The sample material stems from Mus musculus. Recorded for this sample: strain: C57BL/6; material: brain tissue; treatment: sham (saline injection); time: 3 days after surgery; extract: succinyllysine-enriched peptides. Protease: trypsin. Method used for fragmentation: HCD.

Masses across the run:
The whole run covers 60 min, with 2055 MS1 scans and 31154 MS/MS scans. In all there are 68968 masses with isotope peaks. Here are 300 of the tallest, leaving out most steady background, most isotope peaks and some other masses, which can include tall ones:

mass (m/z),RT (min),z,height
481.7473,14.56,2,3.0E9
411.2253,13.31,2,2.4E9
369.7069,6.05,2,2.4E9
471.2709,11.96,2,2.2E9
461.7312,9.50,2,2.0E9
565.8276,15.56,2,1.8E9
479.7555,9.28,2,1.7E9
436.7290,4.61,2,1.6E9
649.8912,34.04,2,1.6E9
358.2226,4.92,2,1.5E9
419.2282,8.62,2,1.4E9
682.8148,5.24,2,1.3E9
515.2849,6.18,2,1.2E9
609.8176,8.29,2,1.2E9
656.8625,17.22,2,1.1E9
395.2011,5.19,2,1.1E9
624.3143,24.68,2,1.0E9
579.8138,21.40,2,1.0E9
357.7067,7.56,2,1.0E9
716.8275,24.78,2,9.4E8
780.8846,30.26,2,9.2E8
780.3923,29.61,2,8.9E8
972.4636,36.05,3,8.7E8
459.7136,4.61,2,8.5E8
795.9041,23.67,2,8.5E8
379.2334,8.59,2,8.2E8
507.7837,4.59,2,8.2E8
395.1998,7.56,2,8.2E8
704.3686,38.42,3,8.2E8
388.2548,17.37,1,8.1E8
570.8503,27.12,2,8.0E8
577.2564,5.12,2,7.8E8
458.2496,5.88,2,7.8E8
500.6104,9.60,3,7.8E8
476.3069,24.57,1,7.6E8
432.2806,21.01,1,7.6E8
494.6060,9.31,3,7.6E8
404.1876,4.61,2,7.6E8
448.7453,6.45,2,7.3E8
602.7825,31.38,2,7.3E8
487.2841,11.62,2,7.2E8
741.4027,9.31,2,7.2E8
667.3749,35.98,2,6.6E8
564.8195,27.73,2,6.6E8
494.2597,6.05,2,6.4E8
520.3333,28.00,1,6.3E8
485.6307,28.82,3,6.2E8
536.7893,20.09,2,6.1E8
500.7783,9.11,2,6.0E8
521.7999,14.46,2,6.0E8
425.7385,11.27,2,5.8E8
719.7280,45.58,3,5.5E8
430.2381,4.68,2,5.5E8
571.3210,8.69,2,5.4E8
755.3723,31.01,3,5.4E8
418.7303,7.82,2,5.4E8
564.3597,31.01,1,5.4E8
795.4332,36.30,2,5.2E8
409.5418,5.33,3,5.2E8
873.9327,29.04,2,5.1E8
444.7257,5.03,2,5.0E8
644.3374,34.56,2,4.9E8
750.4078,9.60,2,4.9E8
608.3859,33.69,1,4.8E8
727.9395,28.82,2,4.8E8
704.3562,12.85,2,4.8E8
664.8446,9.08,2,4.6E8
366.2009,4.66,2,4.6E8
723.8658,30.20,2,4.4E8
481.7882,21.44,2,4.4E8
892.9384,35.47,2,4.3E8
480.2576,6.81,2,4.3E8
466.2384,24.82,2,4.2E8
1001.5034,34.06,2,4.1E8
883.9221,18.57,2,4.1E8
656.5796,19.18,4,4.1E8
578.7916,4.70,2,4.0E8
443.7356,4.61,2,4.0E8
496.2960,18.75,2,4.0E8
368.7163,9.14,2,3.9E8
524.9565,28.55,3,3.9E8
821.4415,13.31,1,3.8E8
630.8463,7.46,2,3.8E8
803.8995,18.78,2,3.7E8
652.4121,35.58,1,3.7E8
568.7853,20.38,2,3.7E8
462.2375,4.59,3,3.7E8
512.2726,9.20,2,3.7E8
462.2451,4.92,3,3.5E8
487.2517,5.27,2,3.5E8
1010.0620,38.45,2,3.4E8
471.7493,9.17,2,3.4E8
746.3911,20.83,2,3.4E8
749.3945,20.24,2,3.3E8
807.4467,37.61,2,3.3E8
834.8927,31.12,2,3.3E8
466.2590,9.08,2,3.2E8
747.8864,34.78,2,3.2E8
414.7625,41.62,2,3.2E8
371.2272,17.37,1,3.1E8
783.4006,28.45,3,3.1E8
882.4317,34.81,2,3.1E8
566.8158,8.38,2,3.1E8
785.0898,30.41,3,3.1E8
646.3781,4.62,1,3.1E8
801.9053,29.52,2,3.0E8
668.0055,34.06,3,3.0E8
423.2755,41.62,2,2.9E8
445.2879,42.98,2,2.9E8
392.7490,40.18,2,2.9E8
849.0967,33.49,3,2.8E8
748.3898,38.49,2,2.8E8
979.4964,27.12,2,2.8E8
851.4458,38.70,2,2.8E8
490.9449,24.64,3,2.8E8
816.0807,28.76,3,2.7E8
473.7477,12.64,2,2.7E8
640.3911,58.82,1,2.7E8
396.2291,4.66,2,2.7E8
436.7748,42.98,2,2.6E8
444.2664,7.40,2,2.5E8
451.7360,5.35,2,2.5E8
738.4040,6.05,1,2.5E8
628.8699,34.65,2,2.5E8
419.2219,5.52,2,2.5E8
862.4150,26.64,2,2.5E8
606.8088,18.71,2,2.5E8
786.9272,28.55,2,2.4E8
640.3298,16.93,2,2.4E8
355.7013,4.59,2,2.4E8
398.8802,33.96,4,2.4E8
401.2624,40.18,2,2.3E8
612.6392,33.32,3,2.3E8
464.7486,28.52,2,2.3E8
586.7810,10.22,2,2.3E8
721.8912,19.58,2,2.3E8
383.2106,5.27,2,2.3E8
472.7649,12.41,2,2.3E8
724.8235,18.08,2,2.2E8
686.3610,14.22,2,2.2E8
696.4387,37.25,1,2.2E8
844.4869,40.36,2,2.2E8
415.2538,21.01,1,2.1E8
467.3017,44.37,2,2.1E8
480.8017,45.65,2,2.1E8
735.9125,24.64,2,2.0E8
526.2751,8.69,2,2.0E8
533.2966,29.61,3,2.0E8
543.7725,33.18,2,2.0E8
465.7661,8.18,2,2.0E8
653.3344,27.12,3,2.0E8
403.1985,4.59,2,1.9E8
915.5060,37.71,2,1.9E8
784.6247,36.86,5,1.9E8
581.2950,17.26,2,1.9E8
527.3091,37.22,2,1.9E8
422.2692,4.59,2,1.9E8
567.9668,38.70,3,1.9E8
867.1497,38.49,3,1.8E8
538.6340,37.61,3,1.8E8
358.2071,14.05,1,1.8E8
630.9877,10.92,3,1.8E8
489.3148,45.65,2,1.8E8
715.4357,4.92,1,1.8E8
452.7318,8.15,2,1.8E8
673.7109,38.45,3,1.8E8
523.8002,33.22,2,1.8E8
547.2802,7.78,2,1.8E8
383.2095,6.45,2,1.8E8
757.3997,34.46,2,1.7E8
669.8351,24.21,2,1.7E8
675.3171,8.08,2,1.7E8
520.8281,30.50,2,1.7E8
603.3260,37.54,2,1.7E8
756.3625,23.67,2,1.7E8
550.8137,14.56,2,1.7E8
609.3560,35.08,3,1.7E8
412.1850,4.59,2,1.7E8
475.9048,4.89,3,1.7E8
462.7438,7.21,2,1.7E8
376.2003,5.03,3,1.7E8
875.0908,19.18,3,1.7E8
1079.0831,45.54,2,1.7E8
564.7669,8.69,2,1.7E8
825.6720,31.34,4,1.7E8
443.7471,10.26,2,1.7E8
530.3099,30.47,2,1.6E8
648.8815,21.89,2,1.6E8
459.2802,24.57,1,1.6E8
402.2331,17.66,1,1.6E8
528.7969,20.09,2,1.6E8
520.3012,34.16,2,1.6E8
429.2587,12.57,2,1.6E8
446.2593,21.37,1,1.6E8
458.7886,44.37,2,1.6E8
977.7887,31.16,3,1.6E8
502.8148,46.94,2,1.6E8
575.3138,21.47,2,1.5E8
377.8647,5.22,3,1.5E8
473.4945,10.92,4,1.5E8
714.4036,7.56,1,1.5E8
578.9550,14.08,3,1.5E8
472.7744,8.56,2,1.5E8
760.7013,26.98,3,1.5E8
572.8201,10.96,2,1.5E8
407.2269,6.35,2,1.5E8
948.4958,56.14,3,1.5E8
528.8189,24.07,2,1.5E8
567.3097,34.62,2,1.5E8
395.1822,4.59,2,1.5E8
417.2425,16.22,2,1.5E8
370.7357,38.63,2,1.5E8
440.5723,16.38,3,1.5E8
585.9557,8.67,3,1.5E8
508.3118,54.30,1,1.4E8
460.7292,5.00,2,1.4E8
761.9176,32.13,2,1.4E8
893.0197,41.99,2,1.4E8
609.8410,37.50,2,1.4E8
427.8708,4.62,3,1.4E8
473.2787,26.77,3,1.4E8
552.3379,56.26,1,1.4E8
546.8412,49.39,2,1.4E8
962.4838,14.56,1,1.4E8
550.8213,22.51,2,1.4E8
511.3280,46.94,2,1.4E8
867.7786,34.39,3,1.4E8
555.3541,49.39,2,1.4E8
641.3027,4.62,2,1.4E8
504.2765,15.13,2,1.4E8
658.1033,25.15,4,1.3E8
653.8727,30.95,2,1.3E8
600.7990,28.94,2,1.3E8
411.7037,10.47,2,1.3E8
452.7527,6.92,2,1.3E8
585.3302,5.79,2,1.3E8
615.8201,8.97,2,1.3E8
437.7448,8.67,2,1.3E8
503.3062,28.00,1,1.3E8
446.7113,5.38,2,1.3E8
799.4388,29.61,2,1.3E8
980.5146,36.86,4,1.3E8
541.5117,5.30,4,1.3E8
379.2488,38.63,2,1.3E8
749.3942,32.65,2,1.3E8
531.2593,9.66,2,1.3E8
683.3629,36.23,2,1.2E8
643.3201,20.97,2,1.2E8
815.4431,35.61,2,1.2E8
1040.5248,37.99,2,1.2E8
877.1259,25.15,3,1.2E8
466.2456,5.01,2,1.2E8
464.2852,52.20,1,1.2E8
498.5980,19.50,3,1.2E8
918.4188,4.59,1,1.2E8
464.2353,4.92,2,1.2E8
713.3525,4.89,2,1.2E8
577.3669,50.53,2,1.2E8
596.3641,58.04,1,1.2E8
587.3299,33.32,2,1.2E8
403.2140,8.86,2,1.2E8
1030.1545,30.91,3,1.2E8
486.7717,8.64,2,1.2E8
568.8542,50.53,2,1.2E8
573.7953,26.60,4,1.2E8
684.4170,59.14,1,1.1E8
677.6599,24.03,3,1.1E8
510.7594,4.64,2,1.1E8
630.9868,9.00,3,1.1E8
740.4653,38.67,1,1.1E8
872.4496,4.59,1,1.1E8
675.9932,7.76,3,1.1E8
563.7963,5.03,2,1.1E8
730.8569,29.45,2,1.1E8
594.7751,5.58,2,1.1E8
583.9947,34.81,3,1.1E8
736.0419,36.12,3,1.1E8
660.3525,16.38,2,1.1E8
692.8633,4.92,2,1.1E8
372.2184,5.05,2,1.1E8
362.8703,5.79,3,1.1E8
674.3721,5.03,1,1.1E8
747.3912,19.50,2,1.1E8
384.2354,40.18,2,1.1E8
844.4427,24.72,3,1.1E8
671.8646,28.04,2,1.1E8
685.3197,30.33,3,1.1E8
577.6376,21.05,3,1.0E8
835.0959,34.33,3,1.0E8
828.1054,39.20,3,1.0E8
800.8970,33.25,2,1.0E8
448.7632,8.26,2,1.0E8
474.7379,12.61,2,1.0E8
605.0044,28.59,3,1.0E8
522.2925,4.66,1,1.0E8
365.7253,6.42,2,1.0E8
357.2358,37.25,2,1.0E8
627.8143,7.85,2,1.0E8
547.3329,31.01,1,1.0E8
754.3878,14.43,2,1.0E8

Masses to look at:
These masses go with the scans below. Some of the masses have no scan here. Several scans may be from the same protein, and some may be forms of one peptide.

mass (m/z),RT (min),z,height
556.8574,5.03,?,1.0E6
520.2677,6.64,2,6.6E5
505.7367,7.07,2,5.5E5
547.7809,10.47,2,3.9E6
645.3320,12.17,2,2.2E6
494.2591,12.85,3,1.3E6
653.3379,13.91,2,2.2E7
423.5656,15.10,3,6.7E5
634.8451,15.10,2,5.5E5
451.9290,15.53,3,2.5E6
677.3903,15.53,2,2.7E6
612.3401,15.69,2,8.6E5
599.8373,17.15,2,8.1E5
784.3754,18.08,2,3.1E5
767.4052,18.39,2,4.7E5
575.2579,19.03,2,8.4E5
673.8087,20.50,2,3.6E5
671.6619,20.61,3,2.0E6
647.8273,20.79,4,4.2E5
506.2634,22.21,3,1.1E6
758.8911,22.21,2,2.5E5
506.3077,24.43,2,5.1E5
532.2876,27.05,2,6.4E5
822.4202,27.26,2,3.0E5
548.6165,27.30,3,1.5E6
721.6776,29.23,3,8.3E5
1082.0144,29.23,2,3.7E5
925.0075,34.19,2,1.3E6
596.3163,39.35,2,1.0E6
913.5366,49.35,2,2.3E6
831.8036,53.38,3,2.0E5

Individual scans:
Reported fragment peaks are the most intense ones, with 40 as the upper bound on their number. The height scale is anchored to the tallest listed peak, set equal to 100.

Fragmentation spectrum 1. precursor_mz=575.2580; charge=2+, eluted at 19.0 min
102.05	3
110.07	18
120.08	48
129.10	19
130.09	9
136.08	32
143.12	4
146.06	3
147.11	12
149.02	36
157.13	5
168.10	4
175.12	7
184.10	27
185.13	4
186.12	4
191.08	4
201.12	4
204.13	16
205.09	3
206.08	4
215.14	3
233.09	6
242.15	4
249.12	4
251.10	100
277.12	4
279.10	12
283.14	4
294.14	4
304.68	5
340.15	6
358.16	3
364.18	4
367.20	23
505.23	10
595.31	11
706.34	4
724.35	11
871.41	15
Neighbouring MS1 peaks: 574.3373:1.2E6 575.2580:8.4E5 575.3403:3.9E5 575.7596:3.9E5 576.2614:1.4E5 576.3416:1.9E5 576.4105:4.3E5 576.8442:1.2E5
Fragment ions: 147.11 (y1 +K); 204.13 (y2 +G); 367.20 (y3 +Y); 595.31 (y4 +K[Succinyl]); 724.35 (y5 +E); 871.41 (y6 +F); 279.10 (b2 +DY); 129.10 (y1-H2O); 130.09 (y1-NH3); 186.12 (y2-H2O); 706.34 (y5-H2O); 251.10 (a2); 249.12 (int FE-CO); 277.12 (int FE); 340.15 (int EK[Succinyl]-H2O); 358.16 (int EK[Succinyl]); 505.23 (int FEK[Succinyl]); 102.05 (E immonium); 120.08 (F immonium); 136.08 (Y immonium)
Proposed peptide: DYFEK[Succinyl]YGK, very strong, 99%
Protein: Heterogeneous nuclear ribonucleoprotein A3 (Hnrnpa3, Q8BG05)

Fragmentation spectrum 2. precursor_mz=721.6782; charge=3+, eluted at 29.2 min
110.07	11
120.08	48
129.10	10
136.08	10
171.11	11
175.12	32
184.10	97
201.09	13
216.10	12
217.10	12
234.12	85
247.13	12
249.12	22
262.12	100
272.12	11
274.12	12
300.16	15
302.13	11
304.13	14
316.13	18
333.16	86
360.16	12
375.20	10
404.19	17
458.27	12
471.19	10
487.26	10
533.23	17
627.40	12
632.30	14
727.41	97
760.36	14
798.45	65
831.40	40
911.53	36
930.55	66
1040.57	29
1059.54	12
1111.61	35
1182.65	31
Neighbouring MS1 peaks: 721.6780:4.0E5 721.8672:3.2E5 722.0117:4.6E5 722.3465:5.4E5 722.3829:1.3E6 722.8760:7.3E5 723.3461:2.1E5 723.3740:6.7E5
Fragment ions: 175.12 (y1 +R); 375.20 (y3 +AE); 632.30 (y5 +QE); 760.36 (y6 +Q); 831.40 (y7 +A); 360.16 (b3-H2O); 249.12 (a2); 120.08 (F immonium)
Proposed peptide: EFTEAVEAK[Succinyl]QVAQQEAER, strong, 90%
Protein: Prohibitin 1 (Phb1, P67778)

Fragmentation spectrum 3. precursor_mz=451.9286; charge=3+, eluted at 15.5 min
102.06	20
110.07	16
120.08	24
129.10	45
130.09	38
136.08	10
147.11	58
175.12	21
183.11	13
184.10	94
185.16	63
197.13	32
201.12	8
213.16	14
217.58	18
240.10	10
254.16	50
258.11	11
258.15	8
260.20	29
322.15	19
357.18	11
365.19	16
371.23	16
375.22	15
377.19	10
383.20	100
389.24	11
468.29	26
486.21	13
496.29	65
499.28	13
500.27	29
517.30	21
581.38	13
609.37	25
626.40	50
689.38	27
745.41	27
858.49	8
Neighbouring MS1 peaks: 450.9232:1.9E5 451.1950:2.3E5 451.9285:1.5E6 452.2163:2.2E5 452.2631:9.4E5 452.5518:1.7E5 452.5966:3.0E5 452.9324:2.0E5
Fragment ions: 147.11 (y1 +K); 260.20 (y2 +I); 389.24 (y3 +E); 517.30 (y4 +Q); 745.41 (y5 +K[Succinyl]); 858.49 (y6 +L); 254.16 (b2 +RP); 383.20 (b3 +E); 496.29 (b4 +I); 609.37 (b5 +L); 129.10 (y1-H2O); 130.09 (y1-NH3); 499.28 (y4-H2O); 500.27 (y4-NH3); 365.19 (b3-H2O); 468.29 (a4); 581.38 (a5); 240.10 (int QE-H2O); 258.11 (int QE); 357.18 (int K[Succinyl]Q); 102.06 (E immonium)
Proposed peptide: RPEILK[Succinyl]QEIK, very strong, 99%
Protein: AP-2 complex subunit beta (Ap2b1, Q9DBG3)

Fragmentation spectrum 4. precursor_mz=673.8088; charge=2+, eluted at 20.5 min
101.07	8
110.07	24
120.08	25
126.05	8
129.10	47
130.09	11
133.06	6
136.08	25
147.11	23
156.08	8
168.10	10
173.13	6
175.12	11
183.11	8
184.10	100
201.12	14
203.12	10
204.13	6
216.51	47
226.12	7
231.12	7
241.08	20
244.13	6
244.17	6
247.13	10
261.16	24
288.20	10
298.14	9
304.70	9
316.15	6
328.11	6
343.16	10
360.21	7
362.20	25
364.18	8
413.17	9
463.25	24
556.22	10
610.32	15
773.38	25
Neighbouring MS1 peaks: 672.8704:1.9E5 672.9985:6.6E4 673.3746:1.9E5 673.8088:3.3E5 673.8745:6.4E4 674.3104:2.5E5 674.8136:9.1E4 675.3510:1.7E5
Fragment ions: 147.11 (y1 +K); 261.16 (y2 +N); 362.20 (y3 +T); 463.25 (y4 +T); 610.32 (y5 +F); 773.38 (y6 +Y); 129.10 (y1-H2O); 130.09 (y1-NH3); 244.13 (y2-NH3); 241.08 (b2-H2O); 328.11 (b3-H2O); 556.22 (b4-H2O); 120.08 (F immonium); 136.08 (Y immonium)
Proposed peptide: [Acetyl]-TDSK[Succinyl]YFTTNK, very strong, 99%
Protein: AP-2 complex subunit beta (Ap2b1, Q9DBG3)

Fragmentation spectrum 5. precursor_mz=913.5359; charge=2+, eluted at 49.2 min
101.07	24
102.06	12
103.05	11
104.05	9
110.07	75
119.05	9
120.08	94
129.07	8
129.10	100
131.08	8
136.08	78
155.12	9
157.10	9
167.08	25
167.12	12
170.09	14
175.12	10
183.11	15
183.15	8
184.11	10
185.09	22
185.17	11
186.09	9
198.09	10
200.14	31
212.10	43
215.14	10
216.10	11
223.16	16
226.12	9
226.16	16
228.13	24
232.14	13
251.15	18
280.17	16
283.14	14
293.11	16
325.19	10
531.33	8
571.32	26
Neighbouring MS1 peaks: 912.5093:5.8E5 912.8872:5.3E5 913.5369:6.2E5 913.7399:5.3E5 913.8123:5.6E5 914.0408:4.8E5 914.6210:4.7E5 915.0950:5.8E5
Fragment ions: 175.12 (y1 +R); 531.33 (y5); 185.17 (a2); 102.06 (E immonium)
Proposed peptide: VLPSITTEILK[Succinyl]SVVAR, weak, 60%; alternatively anything else, weak, 40%
Protein: Prohibitin 1 (Phb1, P67778), if the peptide is right

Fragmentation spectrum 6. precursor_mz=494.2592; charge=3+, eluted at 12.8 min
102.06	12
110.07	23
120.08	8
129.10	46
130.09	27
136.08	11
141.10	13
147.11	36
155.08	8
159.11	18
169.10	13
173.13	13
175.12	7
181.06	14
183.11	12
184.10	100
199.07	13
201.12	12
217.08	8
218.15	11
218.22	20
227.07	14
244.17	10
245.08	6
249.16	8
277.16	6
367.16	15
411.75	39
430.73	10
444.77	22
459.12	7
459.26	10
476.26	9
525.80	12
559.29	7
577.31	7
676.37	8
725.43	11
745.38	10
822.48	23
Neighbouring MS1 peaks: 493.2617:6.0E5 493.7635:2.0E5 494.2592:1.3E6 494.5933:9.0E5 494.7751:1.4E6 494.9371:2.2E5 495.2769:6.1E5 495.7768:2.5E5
Fragment ions: 147.11 (y1 +K); 725.43 (y7); 822.48 (y8 +P); 411.75 (y8 2+); 525.80 (y9 2+ +K[Succinyl]); 245.08 (b2 +ED); 129.10 (y1-H2O); 130.09 (y1-NH3); 227.07 (b2-H2O); 102.06 (a1); 217.08 (a2); 476.26 (int PGAHL); 577.31 (int PGAHLT); 110.07 (H immonium)
Proposed peptide: EDSVK[Succinyl]PGAHLTVK, very strong, 99%
Protein: Heterogeneous nuclear ribonucleoprotein A3 (Hnrnpa3, Q8BG05)

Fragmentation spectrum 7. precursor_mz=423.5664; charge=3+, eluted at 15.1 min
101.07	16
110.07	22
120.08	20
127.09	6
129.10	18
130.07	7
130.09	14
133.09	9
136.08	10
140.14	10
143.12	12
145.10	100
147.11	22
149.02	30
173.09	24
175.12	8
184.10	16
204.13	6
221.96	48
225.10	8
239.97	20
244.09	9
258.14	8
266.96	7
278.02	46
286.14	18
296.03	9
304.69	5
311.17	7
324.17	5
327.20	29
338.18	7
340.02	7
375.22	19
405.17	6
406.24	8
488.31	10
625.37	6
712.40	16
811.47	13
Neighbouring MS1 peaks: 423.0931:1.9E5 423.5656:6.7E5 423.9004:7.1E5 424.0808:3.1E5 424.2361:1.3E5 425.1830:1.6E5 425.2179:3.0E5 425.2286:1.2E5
Fragment ions: 147.11 (y1 +K); 375.22 (y2 +K[Succinyl]); 488.31 (y3 +L); 625.37 (y4 +H); 712.40 (y5 +S); 811.47 (y6 +V); 406.24 (y6 2+); 173.09 (b2 +TA); 129.10 (y1-H2O); 130.09 (y1-NH3); 145.10 (a2); 244.09 (int ADG); 286.14 (int DGI); 324.17 (int VSH); 338.18 (int SHL); 110.07 (H immonium)
Proposed peptide: TADGIVSHLK[Succinyl]K, very strong, 99%
Protein: Protein disulfide-isomerase A3 (Pdia3, P27773)

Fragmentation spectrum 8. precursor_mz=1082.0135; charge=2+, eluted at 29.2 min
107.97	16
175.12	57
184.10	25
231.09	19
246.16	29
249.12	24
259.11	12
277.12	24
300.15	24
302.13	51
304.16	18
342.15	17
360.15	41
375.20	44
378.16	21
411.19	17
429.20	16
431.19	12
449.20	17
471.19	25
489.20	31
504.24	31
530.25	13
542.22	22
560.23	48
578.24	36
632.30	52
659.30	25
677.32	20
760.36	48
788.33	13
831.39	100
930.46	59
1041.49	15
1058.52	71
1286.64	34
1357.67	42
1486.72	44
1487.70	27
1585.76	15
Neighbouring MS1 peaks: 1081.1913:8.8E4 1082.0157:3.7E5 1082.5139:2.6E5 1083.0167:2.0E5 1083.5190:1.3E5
The same neutral mass as scan 2, in a different charge state and at about the same time. The peaks in common include scan 2's y1, y3, y5, y6 and y7.
Fragment ions: 175.12 (y1 +R); 304.16 (y2 +E); 375.20 (y3 +A); 504.24 (y4 +E); 632.30 (y5 +Q); 760.36 (y6 +Q); 831.39 (y7 +A); 930.46 (y8 +V); 1058.52 (y9 +Q); 1286.64 (y10 +K[Succinyl]); 1357.67 (y11 +A); 1486.72 (y12 +E); 1585.76 (y13 +V); 277.12 (b2 +EF); 378.16 (b3 +T); 578.24 (b5 +EA); 677.32 (b6 +V); 1041.49 (y9-NH3); 259.11 (b2-H2O); 360.15 (b3-H2O); 489.20 (b4-H2O); 560.23 (b5-H2O); 659.30 (b6-H2O); 788.33 (b7-H2O); 249.12 (a2); 300.15 (int AK[Succinyl]); 302.13 (int TEA); 411.19 (int EAK[Succinyl]-H2O); 429.20 (int EAK[Succinyl]); 449.20 (int FTEA)
Proposed peptide: EFTEAVEAK[Succinyl]QVAQQEAER, very strong, 99%
Protein: Prohibitin 1 (Phb1, P67778)

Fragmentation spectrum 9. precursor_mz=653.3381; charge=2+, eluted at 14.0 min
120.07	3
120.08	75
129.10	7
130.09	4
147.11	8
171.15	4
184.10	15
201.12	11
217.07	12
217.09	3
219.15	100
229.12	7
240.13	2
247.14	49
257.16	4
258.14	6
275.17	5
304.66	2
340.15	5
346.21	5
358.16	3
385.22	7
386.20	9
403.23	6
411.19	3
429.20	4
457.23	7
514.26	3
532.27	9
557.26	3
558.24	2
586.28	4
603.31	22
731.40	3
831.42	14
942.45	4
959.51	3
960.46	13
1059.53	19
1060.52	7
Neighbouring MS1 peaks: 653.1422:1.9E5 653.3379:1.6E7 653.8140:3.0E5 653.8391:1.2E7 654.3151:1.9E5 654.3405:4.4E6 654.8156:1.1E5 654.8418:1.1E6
Fragment ions: 147.11 (y1 +K); 275.17 (y2 +Q); 403.23 (y3 +Q); 532.27 (y4 +E); 603.31 (y5 +A); 831.42 (y6 +K[Succinyl]); 960.46 (y7 +E); 1059.53 (y8 +V); 247.14 (b2 +FV); 346.21 (b3 +V); 129.10 (y1-H2O); 130.09 (y1-NH3); 257.16 (y2-H2O); 258.14 (y2-NH3); 385.22 (y3-H2O); 386.20 (y3-NH3); 514.26 (y4-H2O); 586.28 (y5-NH3); 942.45 (y7-H2O); 219.15 (a2); 201.12 (int VE-CO); 229.12 (int VE); 340.15 (int EK[Succinyl]-H2O); 358.16 (int EK[Succinyl]); 411.19 (int EK[Succinyl]A-H2O); 429.20 (int EK[Succinyl]A); 557.26 (int K[Succinyl]AEQ); 558.24 (int EK[Succinyl]AE); 120.08 (F immonium)
Proposed peptide: FVVEK[Succinyl]AEQQK, very strong, 99%
Protein: Prohibitin 1 (Phb1, P67778)

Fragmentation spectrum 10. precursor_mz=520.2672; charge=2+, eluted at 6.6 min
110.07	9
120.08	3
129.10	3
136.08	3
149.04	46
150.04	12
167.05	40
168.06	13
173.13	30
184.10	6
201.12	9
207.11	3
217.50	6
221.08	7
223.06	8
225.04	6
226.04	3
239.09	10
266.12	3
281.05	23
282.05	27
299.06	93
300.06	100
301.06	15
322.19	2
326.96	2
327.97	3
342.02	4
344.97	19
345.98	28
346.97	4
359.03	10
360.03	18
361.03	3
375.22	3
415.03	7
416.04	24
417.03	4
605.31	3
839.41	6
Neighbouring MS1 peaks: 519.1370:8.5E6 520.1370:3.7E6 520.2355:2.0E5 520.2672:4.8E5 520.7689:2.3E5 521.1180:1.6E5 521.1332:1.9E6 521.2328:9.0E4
Fragment ions: 375.22 (y2 +K[Succinyl]K); 605.31 (y4 +TE); 839.41 (y6 +AY); 201.12 (b2 +TV); 129.10 (y1-H2O); 173.13 (a2); 136.08 (Y immonium)
Proposed peptide: TVAYTEK[Succinyl]K, strong, 85%; alternatively anything else, very weak, 15%
Protein: Protein disulfide-isomerase A3 (Pdia3, P27773)

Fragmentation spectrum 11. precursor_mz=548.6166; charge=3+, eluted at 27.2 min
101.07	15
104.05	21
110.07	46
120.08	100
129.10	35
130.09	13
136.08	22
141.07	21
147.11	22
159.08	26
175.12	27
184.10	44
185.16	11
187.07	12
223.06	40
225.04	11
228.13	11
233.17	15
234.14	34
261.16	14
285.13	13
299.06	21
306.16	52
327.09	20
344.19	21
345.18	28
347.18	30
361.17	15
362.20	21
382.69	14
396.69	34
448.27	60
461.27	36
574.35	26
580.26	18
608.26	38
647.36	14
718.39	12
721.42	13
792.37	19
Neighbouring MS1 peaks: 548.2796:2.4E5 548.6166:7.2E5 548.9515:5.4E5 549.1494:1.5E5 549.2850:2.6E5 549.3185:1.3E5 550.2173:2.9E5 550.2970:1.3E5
Fragment ions: 147.11 (y1 +K); 234.14 (y2 +S); 362.20 (y3 +Q); 461.27 (y4 +V); 574.35 (y5 +L); 721.42 (y6 +F); 187.07 (b2 +GE); 608.26 (b5 +FHH); 361.17 (b6 2+ +I); 792.37 (b7 +A); 396.69 (b7 2+); 129.10 (y1-H2O); 130.09 (y1-NH3); 344.19 (y3-H2O); 345.18 (y3-NH3); 159.08 (a2); 580.26 (a5); 228.13 (int VQ); 233.17 (int FL-CO); 261.16 (int FL); 285.13 (int FH); 101.07 (Q immonium); 104.05 (M immonium); 110.07 (H immonium); 120.08 (F immonium)
Proposed peptide: GEFHHIAMFLVQSK, very strong, 99%
Protein: Inactive dipeptidyl peptidase 10 (Dpp10, Q6NXK7)

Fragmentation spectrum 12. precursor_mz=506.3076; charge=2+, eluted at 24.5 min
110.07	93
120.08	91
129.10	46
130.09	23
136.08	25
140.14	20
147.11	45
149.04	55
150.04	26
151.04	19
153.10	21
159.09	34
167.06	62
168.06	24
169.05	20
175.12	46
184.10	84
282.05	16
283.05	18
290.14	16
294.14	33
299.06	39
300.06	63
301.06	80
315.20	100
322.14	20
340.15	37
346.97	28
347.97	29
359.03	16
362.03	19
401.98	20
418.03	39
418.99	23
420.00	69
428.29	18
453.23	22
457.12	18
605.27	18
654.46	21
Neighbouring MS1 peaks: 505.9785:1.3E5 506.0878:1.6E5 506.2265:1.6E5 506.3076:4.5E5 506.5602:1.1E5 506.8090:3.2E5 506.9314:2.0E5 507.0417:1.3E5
Fragment ions: 147.11 (y1 +K); 315.20 (y3 +PA); 428.29 (y4 +L); 654.46 (y6 +LL); 129.10 (y1-H2O); 130.09 (y1-NH3); 340.15 (b2-H2O); 453.23 (b3-H2O)
Proposed peptide: EK[Succinyl]LLLPAK, very strong, 99%
Protein: Neural cell adhesion molecule 2 (Ncam2, O35136)

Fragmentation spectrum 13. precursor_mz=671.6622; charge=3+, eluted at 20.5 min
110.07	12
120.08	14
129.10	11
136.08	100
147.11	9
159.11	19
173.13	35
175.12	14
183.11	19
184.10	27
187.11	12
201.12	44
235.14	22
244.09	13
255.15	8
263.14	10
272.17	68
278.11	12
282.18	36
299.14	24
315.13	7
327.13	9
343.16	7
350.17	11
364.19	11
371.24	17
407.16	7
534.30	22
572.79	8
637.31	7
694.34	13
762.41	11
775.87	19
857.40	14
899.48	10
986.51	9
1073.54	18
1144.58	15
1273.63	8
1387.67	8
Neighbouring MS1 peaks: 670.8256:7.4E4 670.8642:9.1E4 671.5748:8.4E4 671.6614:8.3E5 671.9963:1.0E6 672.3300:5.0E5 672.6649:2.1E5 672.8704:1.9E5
Fragment ions: 175.12 (y1 +R); 272.17 (y2 +P); 371.24 (y3 +V); 534.30 (y4 +Y); 762.41 (y5 +K[Succinyl]); 899.48 (y6 +H); 986.51 (y7 +S); 1073.54 (y8 +S); 1144.58 (y9 +A); 572.79 (y9 2+); 1273.63 (y10 +E); 637.31 (y10 2+); 1387.67 (y11 +N); 694.34 (y11 2+); 775.87 (y12 2+ +Y); 857.40 (y13 2+ +Y); 201.12 (b2 +IS); 255.15 (y2-NH3); 183.11 (b2-H2O); 282.18 (b3-H2O); 173.13 (a2); 159.11 (int SV-CO); 187.11 (int SV); 235.14 (int VY-CO); 244.09 (int NE); 263.14 (int VY); 278.11 (int YN); 299.14 (int YY-CO); 315.13 (int NEA); 327.13 (int YY); 350.17 (int SVY); 407.16 (int YNE); 110.07 (H immonium); 136.08 (Y immonium)
Proposed peptide: ISVYYNEASSHK[Succinyl]YVPR, very strong, 99%
Protein: Tubulin beta-3 chain (Tubb3, Q9ERD7)

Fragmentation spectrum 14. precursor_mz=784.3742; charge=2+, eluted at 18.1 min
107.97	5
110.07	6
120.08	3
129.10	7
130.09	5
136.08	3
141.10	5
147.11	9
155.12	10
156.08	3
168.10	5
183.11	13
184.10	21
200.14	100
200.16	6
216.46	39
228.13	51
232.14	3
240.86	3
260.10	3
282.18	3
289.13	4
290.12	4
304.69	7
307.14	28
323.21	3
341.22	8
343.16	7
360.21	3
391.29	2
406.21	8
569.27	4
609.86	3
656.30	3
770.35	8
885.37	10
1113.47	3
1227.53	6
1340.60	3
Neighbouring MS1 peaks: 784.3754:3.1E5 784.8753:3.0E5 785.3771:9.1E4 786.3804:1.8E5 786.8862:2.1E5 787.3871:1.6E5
Fragment ions: 147.11 (y1 +K); 307.14 (y2 +C[Carbamidomethyl]); 406.21 (y3 +V); 569.27 (y4 +Y); 656.30 (y5 +S); 770.35 (y7 +GG); 885.37 (y8 +D); 1113.47 (y9 +K[Succinyl]); 1227.53 (y10 +N); 1340.60 (y11 +I); 228.13 (b2 +NI); 341.22 (b3 +I); 129.10 (y1-H2O); 130.09 (y1-NH3); 289.13 (y2-H2O); 290.12 (y2-NH3); 323.21 (b3-H2O); 200.14 (a2); 260.10 (int VC[Carbamidomethyl]); 343.16 (int NK[Succinyl]); 136.08 (Y immonium)
Proposed peptide: NIINK[Succinyl]DGGSYVC[Carbamidomethyl]K, very strong, 99%
Protein: Neural cell adhesion molecule 2 (Ncam2, O35136)

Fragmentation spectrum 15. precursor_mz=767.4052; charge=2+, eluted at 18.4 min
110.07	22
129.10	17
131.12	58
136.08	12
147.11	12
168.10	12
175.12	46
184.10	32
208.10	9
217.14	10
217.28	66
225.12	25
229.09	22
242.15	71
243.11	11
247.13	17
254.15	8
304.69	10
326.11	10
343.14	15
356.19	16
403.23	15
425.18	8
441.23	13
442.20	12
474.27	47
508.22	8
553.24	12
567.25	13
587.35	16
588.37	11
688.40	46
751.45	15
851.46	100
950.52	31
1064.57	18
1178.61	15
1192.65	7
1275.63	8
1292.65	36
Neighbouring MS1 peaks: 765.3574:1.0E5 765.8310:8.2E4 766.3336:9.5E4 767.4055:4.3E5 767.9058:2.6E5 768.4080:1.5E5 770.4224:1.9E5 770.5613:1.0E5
Fragment ions: 175.12 (y1 +R); 403.23 (y2 +K[Succinyl]); 474.27 (y3 +A); 587.35 (y4 +I); 688.40 (y5 +T); 851.46 (y6 +Y); 950.52 (y7 +V); 1064.57 (y8 +N); 1178.61 (y9 +N); 1292.65 (y10 +N); 242.15 (b2 +LQ); 356.19 (b3 +N); 1275.63 (y10-NH3); 225.12 (b2-NH3); 567.25 (b5-NH3); 229.09 (int NN); 243.11 (int QN); 343.14 (int NNN); 442.20 (int NNNV); 136.08 (Y immonium)
Proposed peptide: LQNNNVYTIAK[Succinyl]R, very strong, 99%
Protein: AP-2 complex subunit beta (Ap2b1, Q9DBG3)

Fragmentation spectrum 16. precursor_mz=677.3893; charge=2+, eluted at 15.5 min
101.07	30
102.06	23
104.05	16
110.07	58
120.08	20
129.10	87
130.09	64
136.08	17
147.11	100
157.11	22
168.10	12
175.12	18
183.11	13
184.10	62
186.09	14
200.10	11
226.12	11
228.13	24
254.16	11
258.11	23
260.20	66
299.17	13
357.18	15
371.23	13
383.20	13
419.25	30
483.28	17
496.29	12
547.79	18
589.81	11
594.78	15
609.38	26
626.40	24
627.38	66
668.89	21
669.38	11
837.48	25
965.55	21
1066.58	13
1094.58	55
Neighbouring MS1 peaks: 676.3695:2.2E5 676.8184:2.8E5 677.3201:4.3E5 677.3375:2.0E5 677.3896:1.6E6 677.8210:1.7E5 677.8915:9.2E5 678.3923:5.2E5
Same neutral mass as scan 3, at another charge and at about the same time. Recurring here: that scan's b2, b3, b4, b5, y1 and y2.
Fragment ions: 147.11 (y1 +K); 260.20 (y2 +I); 254.16 (b2 +RP); 383.20 (b3 +E); 496.29 (b4 +I); 609.38 (b5 +L); 837.48 (b6 +K[Succinyl]); 419.25 (b6 2+); 965.55 (b7 +Q); 483.28 (b7 2+); 1094.58 (b8 +E); 547.79 (b8 2+); 129.10 (y1-H2O); 130.09 (y1-NH3); 371.23 (y3-H2O); 258.11 (int QE); 357.18 (int K[Succinyl]Q); 101.07 (Q immonium); 102.06 (E immonium)
Proposed peptide: RPEILK[Succinyl]QEIK, very strong, 99%
Protein: AP-2 complex subunit beta (Ap2b1, Q9DBG3)

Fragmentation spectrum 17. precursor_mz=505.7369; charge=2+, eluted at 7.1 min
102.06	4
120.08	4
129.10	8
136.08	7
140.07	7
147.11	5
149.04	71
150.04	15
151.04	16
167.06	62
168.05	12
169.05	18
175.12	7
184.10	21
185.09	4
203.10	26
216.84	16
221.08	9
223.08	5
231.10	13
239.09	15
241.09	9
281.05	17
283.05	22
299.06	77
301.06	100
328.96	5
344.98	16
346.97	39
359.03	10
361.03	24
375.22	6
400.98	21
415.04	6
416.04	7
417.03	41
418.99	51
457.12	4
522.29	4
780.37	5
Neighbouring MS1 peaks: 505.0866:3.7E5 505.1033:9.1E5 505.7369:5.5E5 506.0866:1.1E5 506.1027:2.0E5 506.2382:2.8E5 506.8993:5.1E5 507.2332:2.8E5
Fragment ions: 147.11 (y1 +K); 375.22 (y2 +K[Succinyl]); 522.29 (y3 +F); 780.37 (y5 +EE); 231.10 (b2 +TE); 129.10 (y1-H2O); 203.10 (a2); 102.06 (E immonium); 120.08 (F immonium)
Proposed peptide: TEEEFK[Succinyl]K, strong, 90%
Protein: Protein disulfide-isomerase A3 (Pdia3, P27773)

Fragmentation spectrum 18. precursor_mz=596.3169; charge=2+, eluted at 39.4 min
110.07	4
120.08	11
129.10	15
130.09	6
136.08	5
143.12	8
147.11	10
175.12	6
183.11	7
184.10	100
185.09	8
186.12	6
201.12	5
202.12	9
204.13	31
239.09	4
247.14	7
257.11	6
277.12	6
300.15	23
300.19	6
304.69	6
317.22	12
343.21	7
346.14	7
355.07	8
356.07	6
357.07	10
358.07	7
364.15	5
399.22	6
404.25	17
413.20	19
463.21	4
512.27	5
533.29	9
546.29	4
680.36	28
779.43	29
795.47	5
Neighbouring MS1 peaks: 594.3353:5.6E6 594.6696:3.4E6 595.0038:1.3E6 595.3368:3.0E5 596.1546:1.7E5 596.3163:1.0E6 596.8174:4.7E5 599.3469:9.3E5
Fragment ions: 147.11 (y1 +K); 204.13 (y2 +G); 317.22 (y3 +I); 404.25 (y4 +S); 533.29 (y5 +E); 680.36 (y6 +F); 779.43 (y7 +V); 185.09 (b2 +[Acetyl]-AA); 413.20 (b3 +K[Succinyl]); 512.27 (b4 +V); 129.10 (y1-H2O); 130.09 (y1-NH3); 186.12 (y2-H2O); 300.19 (y3-NH3); 183.11 (int SI-H2O); 201.12 (int SI); 247.14 (int VF); 277.12 (int FE); 300.15 (int AK[Succinyl]); 346.14 (int FES-H2O); 364.15 (int FES); 399.22 (int AK[Succinyl]V); 463.21 (int VFES); 546.29 (int AK[Succinyl]VF); 120.08 (F immonium)
Proposed peptide: [Acetyl]-AAK[Succinyl]VFESIGK, very strong, 99%
Protein: Prohibitin 1 (Phb1, P67778)

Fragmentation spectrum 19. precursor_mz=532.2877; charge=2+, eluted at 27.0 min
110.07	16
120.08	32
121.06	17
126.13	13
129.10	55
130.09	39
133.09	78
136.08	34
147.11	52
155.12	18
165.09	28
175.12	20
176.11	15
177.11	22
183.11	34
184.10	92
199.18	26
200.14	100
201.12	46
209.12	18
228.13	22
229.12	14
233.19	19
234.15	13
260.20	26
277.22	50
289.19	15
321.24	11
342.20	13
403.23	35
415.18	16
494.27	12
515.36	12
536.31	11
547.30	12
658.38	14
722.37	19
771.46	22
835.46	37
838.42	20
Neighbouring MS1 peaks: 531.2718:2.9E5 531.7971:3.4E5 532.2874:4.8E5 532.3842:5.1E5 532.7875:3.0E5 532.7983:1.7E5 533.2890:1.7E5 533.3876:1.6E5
Fragment ions: 147.11 (y1 +K); 260.20 (y2 +L); 536.31 (y4 +FE); 835.46 (y7 +GEI); 415.18 (b3 +K[Succinyl]GE); 129.10 (y1-H2O); 130.09 (y1-NH3); 201.12 (a1); 120.08 (F immonium)
Proposed peptide: K[Succinyl]GEIFELK, very strong, 99%
Protein: AP-2 complex subunit beta (Ap2b1, Q9DBG3) (or a close relative)

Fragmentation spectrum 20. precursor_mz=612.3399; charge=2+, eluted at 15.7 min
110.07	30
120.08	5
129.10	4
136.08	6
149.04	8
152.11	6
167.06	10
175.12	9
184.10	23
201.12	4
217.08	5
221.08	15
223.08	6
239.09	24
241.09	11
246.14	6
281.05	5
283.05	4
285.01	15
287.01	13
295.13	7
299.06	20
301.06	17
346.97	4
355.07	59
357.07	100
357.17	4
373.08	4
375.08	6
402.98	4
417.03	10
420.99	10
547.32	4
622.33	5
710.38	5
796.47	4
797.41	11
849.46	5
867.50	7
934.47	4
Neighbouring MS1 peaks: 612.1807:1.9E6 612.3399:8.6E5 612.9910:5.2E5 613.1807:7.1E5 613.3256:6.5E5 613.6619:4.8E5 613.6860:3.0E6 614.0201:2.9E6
Fragment ions: 175.12 (y1 +R); 796.47 (y8); 867.50 (y9 +A); 357.17 (b2 +K[Succinyl]Q); 201.12 (a1)
Proposed peptide: K[Succinyl]QAGPASVPLR, very weak, 30%; alternatively anything else, moderate, 70%
Protein: Protein disulfide-isomerase A3 (Pdia3, P27773), if the peptide is right

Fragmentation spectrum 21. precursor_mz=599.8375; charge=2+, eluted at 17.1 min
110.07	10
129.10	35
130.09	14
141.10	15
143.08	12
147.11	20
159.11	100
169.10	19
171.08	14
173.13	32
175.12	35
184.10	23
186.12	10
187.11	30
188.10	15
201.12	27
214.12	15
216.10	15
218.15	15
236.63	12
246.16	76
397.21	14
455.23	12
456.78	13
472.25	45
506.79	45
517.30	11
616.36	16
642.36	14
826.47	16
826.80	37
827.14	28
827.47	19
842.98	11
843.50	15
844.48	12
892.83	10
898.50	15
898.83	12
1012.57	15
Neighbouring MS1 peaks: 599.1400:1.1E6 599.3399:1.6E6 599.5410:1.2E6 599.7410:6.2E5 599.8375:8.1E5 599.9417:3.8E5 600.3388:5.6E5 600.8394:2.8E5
Fragment ions: 147.11 (y1 +K); 218.15 (y2 +A); 517.30 (y5 +AEV); 616.36 (y6 +V); 844.48 (y7 +K[Succinyl]); 1012.57 (y9 +PA); 506.79 (y9 2+); 187.11 (b2 +VS); 129.10 (y1-H2O); 130.09 (y1-NH3); 201.12 (y2-NH3); 826.47 (y7-H2O); 169.10 (b2-H2O); 159.11 (a2); 397.21 (int PAK[Succinyl])
Proposed peptide: VSPAK[Succinyl]VAEVAK, very strong, 99%
Protein: Hydroxymethylglutaryl-CoA lyase, mitochondrial (Hmgcl, P38060)

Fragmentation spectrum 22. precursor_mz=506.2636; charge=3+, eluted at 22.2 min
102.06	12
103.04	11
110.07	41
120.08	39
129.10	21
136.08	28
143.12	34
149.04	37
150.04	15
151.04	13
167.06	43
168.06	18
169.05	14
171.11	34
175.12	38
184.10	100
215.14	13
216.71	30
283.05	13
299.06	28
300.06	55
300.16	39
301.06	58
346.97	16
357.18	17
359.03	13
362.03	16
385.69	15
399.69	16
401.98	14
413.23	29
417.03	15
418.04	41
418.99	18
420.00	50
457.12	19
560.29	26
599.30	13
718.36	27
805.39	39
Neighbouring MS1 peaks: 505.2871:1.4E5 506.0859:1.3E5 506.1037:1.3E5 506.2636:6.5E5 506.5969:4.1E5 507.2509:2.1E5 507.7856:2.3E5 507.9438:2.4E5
Fragment ions: 175.12 (y1 +R); 413.23 (y3 +TH); 560.29 (y4 +F); 718.36 (y6 +GT); 805.39 (y7 +S); 300.16 (b2 +AK[Succinyl]); 357.18 (b3 +G); 599.30 (b5 +LE); 102.06 (E immonium); 110.07 (H immonium); 120.08 (F immonium)
Proposed peptide: AK[Succinyl]GLEISGTFTHR, very strong, 99%
Protein: AP-2 complex subunit beta (Ap2b1, Q9DBG3)

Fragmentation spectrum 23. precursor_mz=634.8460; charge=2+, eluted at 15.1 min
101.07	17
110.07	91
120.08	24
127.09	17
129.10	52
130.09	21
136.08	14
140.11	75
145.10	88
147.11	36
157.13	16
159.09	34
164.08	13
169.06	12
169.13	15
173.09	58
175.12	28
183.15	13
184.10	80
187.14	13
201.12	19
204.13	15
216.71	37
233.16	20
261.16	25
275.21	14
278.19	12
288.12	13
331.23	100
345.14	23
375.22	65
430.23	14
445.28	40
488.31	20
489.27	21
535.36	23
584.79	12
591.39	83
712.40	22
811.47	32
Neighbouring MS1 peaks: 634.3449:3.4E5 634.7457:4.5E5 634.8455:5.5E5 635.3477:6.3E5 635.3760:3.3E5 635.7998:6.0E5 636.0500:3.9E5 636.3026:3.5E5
Same neutral mass as scan 7, at another charge and at about the same time. Shared peaks include scan 7's b2, y1, y2, y3, y5 and y6.
Fragment ions: 147.11 (y1 +K); 375.22 (y2 +K[Succinyl]); 488.31 (y3 +L); 712.40 (y5 +SH); 811.47 (y6 +V); 173.09 (b2 +TA); 288.12 (b3 +D); 345.14 (b4 +G); 129.10 (y1-H2O); 130.09 (y1-NH3); 145.10 (a2); 110.07 (H immonium)
Proposed peptide: TADGIVSHLK[Succinyl]K, very strong, 99%
Protein: Protein disulfide-isomerase A3 (Pdia3, P27773)

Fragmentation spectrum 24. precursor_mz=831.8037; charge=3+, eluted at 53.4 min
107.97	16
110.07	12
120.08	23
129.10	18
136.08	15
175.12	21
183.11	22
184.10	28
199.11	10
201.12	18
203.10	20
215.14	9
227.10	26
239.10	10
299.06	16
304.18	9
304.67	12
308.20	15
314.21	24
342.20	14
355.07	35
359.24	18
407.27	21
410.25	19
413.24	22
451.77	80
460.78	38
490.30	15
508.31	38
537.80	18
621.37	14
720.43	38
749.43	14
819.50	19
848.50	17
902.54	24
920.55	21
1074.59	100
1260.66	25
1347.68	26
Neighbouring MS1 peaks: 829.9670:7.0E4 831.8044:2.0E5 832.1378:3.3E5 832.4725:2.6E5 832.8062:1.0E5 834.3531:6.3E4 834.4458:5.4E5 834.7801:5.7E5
Fragment ions: 175.12 (y1 +R); 359.24 (y3 +AL); 621.37 (y5 +YV); 749.43 (y6 +Q); 848.50 (y7 +V); 1074.59 (y9 +PE); 537.80 (y9 2+); 1260.66 (y11 +GE); 1347.68 (y12 +S); 342.20 (b2 +K[Succinyl]L); 413.24 (b3 +A); 304.18 (b5 2+ +PP); 720.43 (b6 +L); 819.50 (b7 +V); 410.25 (b7 2+); 920.55 (b8 +T); 460.78 (b8 2+); 902.54 (b8-H2O); 451.77 (b8-H2O 2+); 508.31 (b9-H2O 2+); 201.12 (a1); 314.21 (a2); 199.11 (int EP-CO); 215.14 (int TL); 227.10 (int EP); 308.20 (int PPL); 407.27 (int PPLV); 136.08 (Y immonium)
Proposed peptide: K[Succinyl]LAPPLVTLLSGEPEVQYVALR, very strong, 99%
Protein: AP-2 complex subunit beta (Ap2b1, Q9DBG3)

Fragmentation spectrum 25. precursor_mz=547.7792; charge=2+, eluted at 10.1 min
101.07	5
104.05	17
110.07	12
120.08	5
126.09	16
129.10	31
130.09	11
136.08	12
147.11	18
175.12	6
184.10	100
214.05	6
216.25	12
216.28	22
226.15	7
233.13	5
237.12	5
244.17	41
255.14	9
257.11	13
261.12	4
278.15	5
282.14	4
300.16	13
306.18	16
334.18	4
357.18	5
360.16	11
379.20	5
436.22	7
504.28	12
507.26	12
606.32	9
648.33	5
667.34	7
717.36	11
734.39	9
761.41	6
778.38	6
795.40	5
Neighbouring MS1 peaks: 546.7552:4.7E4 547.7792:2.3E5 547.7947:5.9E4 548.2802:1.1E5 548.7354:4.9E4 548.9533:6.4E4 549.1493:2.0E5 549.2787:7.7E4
Fragment ions: 147.11 (y1 +K); 244.17 (y2 +P); 504.28 (y4 +PY); 667.34 (y5 +Y); 334.18 (y5 2+); 795.40 (y6 +Q); 300.16 (b2 +AK[Succinyl]); 129.10 (y1-H2O); 130.09 (y1-NH3); 226.15 (y2-H2O); 778.38 (y6-NH3); 282.14 (b2-H2O); 101.07 (Q immonium); 136.08 (Y immonium)
Proposed peptide: AK[Succinyl]QYPYPK, very strong, 99%
Protein: Inactive dipeptidyl peptidase 10 (Dpp10, Q6NXK7)

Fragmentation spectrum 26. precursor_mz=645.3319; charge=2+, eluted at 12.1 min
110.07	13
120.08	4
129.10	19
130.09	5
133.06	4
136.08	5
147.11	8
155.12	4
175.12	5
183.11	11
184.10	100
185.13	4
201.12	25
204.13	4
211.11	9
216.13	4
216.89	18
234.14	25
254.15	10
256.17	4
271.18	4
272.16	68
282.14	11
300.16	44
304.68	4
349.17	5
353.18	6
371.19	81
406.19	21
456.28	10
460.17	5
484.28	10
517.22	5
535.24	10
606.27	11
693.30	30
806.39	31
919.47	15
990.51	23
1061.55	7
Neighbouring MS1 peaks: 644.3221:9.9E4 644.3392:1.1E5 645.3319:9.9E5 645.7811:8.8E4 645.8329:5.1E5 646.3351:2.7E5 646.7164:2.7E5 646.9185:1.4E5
Fragment ions: 147.11 (y1 +K); 234.14 (y2 +S); 349.17 (y3 +D); 406.19 (y4 +G); 535.24 (y5 +E); 606.27 (y6 +A); 693.30 (y7 +S); 806.39 (y8 +I); 919.47 (y9 +I); 990.51 (y10 +A); 1061.55 (y11 +A); 300.16 (b2 +K[Succinyl]A); 371.19 (b3 +A); 484.28 (b4 +I); 129.10 (y1-H2O); 130.09 (y1-NH3); 216.13 (y2-H2O); 517.22 (y5-H2O); 282.14 (b2-H2O); 353.18 (b3-H2O); 201.12 (a1); 272.16 (a2); 456.28 (a4); 185.13 (int AI); 256.17 (int AAI)
Proposed peptide: K[Succinyl]AAIISAEGDSK, very strong, 99%
Protein: Prohibitin 1 (Phb1, P67778)

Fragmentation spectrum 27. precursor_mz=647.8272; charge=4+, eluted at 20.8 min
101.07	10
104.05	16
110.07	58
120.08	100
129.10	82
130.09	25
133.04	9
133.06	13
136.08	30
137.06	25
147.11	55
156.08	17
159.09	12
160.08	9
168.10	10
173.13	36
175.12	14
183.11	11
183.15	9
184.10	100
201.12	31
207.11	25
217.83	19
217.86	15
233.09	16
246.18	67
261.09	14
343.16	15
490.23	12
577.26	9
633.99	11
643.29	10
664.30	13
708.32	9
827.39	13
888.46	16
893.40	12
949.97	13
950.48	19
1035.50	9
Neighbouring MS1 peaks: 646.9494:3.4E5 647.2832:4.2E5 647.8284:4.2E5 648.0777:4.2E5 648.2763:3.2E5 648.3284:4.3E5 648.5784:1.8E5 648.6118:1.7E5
Fragment ions: 147.11 (y1 +K); 246.18 (y2 +V); 888.46 (y7); 949.97 (y17 2+); 201.12 (b2 +IS); 129.10 (y1-H2O); 130.09 (y1-NH3); 183.11 (b2-H2O); 173.13 (a2); 343.16 (int NK[Succinyl]); 490.23 (int FNK[Succinyl]); 577.26 (int SFNK[Succinyl]); 101.07 (Q immonium); 110.07 (H immonium); 120.08 (F immonium); 136.08 (Y immonium)
Proposed peptide: ISFNK[Succinyl]PESHGGVPIHHYQVDVK, weak, 60%; alternatively anything else, weak, 40%
Protein: Neural cell adhesion molecule 2 (Ncam2, O35136), if the peptide is right

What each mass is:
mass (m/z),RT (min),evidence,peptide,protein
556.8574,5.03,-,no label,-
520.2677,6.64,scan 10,TVAYTEK[Succinyl]K,Pdia3
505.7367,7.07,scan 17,TEEEFK[Succinyl]K,Pdia3
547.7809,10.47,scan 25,AK[Succinyl]QYPYPK,Dpp10
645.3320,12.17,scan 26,K[Succinyl]AAIISAEGDSK,Phb1
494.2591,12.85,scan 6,EDSVK[Succinyl]PGAHLTVK,Hnrnpa3
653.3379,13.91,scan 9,FVVEK[Succinyl]AEQQK,Phb1
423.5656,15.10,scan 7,TADGIVSHLK[Succinyl]K,Pdia3
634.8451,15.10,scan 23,TADGIVSHLK[Succinyl]K,Pdia3
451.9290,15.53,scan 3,RPEILK[Succinyl]QEIK,Ap2b1
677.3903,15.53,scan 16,RPEILK[Succinyl]QEIK,Ap2b1
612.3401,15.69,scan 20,K[Succinyl]QAGPASVPLR (only a guess),"Pdia3, if the peptide is right"
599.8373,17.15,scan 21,VSPAK[Succinyl]VAEVAK,Hmgcl
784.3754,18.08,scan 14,NIINK[Succinyl]DGGSYVC[Carbamidomethyl]K,Ncam2
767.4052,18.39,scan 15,LQNNNVYTIAK[Succinyl]R,Ap2b1
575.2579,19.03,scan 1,DYFEK[Succinyl]YGK,Hnrnpa3
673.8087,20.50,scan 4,[Acetyl]-TDSK[Succinyl]YFTTNK,Ap2b1
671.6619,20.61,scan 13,ISVYYNEASSHK[Succinyl]YVPR,Tubb3
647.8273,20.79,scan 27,ISFNK[Succinyl]PESHGGVPIHHYQVDVK (uncertain),"Ncam2, if the peptide is right"
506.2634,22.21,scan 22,AK[Succinyl]GLEISGTFTHR,Ap2b1
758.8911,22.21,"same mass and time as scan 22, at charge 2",AK[Succinyl]GLEISGTFTHR,Ap2b1
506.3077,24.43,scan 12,EK[Succinyl]LLLPAK,Ncam2
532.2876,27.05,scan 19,K[Succinyl]GEIFELK,Ap2b1 (or a close relative)
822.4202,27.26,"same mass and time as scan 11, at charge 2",GEFHHIAMFLVQSK,Dpp10
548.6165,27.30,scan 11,GEFHHIAMFLVQSK,Dpp10
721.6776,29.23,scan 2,EFTEAVEAK[Succinyl]QVAQQEAER,Phb1
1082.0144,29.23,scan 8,EFTEAVEAK[Succinyl]QVAQQEAER,Phb1
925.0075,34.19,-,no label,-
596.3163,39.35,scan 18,[Acetyl]-AAK[Succinyl]VFESIGK,Phb1
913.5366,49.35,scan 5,VLPSITTEILK[Succinyl]SVVAR (uncertain),"Phb1, if the peptide is right"
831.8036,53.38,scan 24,K[Succinyl]LAPPLVTLLSGEPEVQYVALR,Ap2b1

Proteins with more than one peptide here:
- Scans 1 and 6: 2 peptides of Heterogeneous nuclear ribonucleoprotein A3 (Hnrnpa3, Q8BG05). These scans cover residues 114-126 and 144-151 of its 379 residues.
- Scans 2, 8, 9, 18 and 26: 4 peptides of Prohibitin 1 (Phb1, P67778). These scans cover residues 2-11, 178-195 and 198-219 of its 272 residues. Scan 5 may belong here too.
- Scans 3, 4, 15, 16, 19, 22 and 24: 6 peptides of AP-2 complex subunit beta (Ap2b1, Q9DBG3). These scans cover residues 2-19, 283-304, 313-322, 720-732 and 868-879 of its 937 residues. 1 of the peptides could also come from a close relative.
- Scans 7, 10, 17 and 23: 3 peptides of Protein disulfide-isomerase A3 (Pdia3, P27773). These scans cover residues 120-130, 141-147 and 219-226 of its 505 residues. Scan 20 may belong here too.
- Scans 11 and 25: 2 peptides of Inactive dipeptidyl peptidase 10 (Dpp10, Q6NXK7). These scans cover residues 278-285 and 397-410 of its 797 residues.
- Scans 12 and 14: 2 peptides of Neural cell adhesion molecule 2 (Ncam2, O35136). These scans cover residues 270-282 and 437-444 of its 837 residues. Scan 27 may belong here too.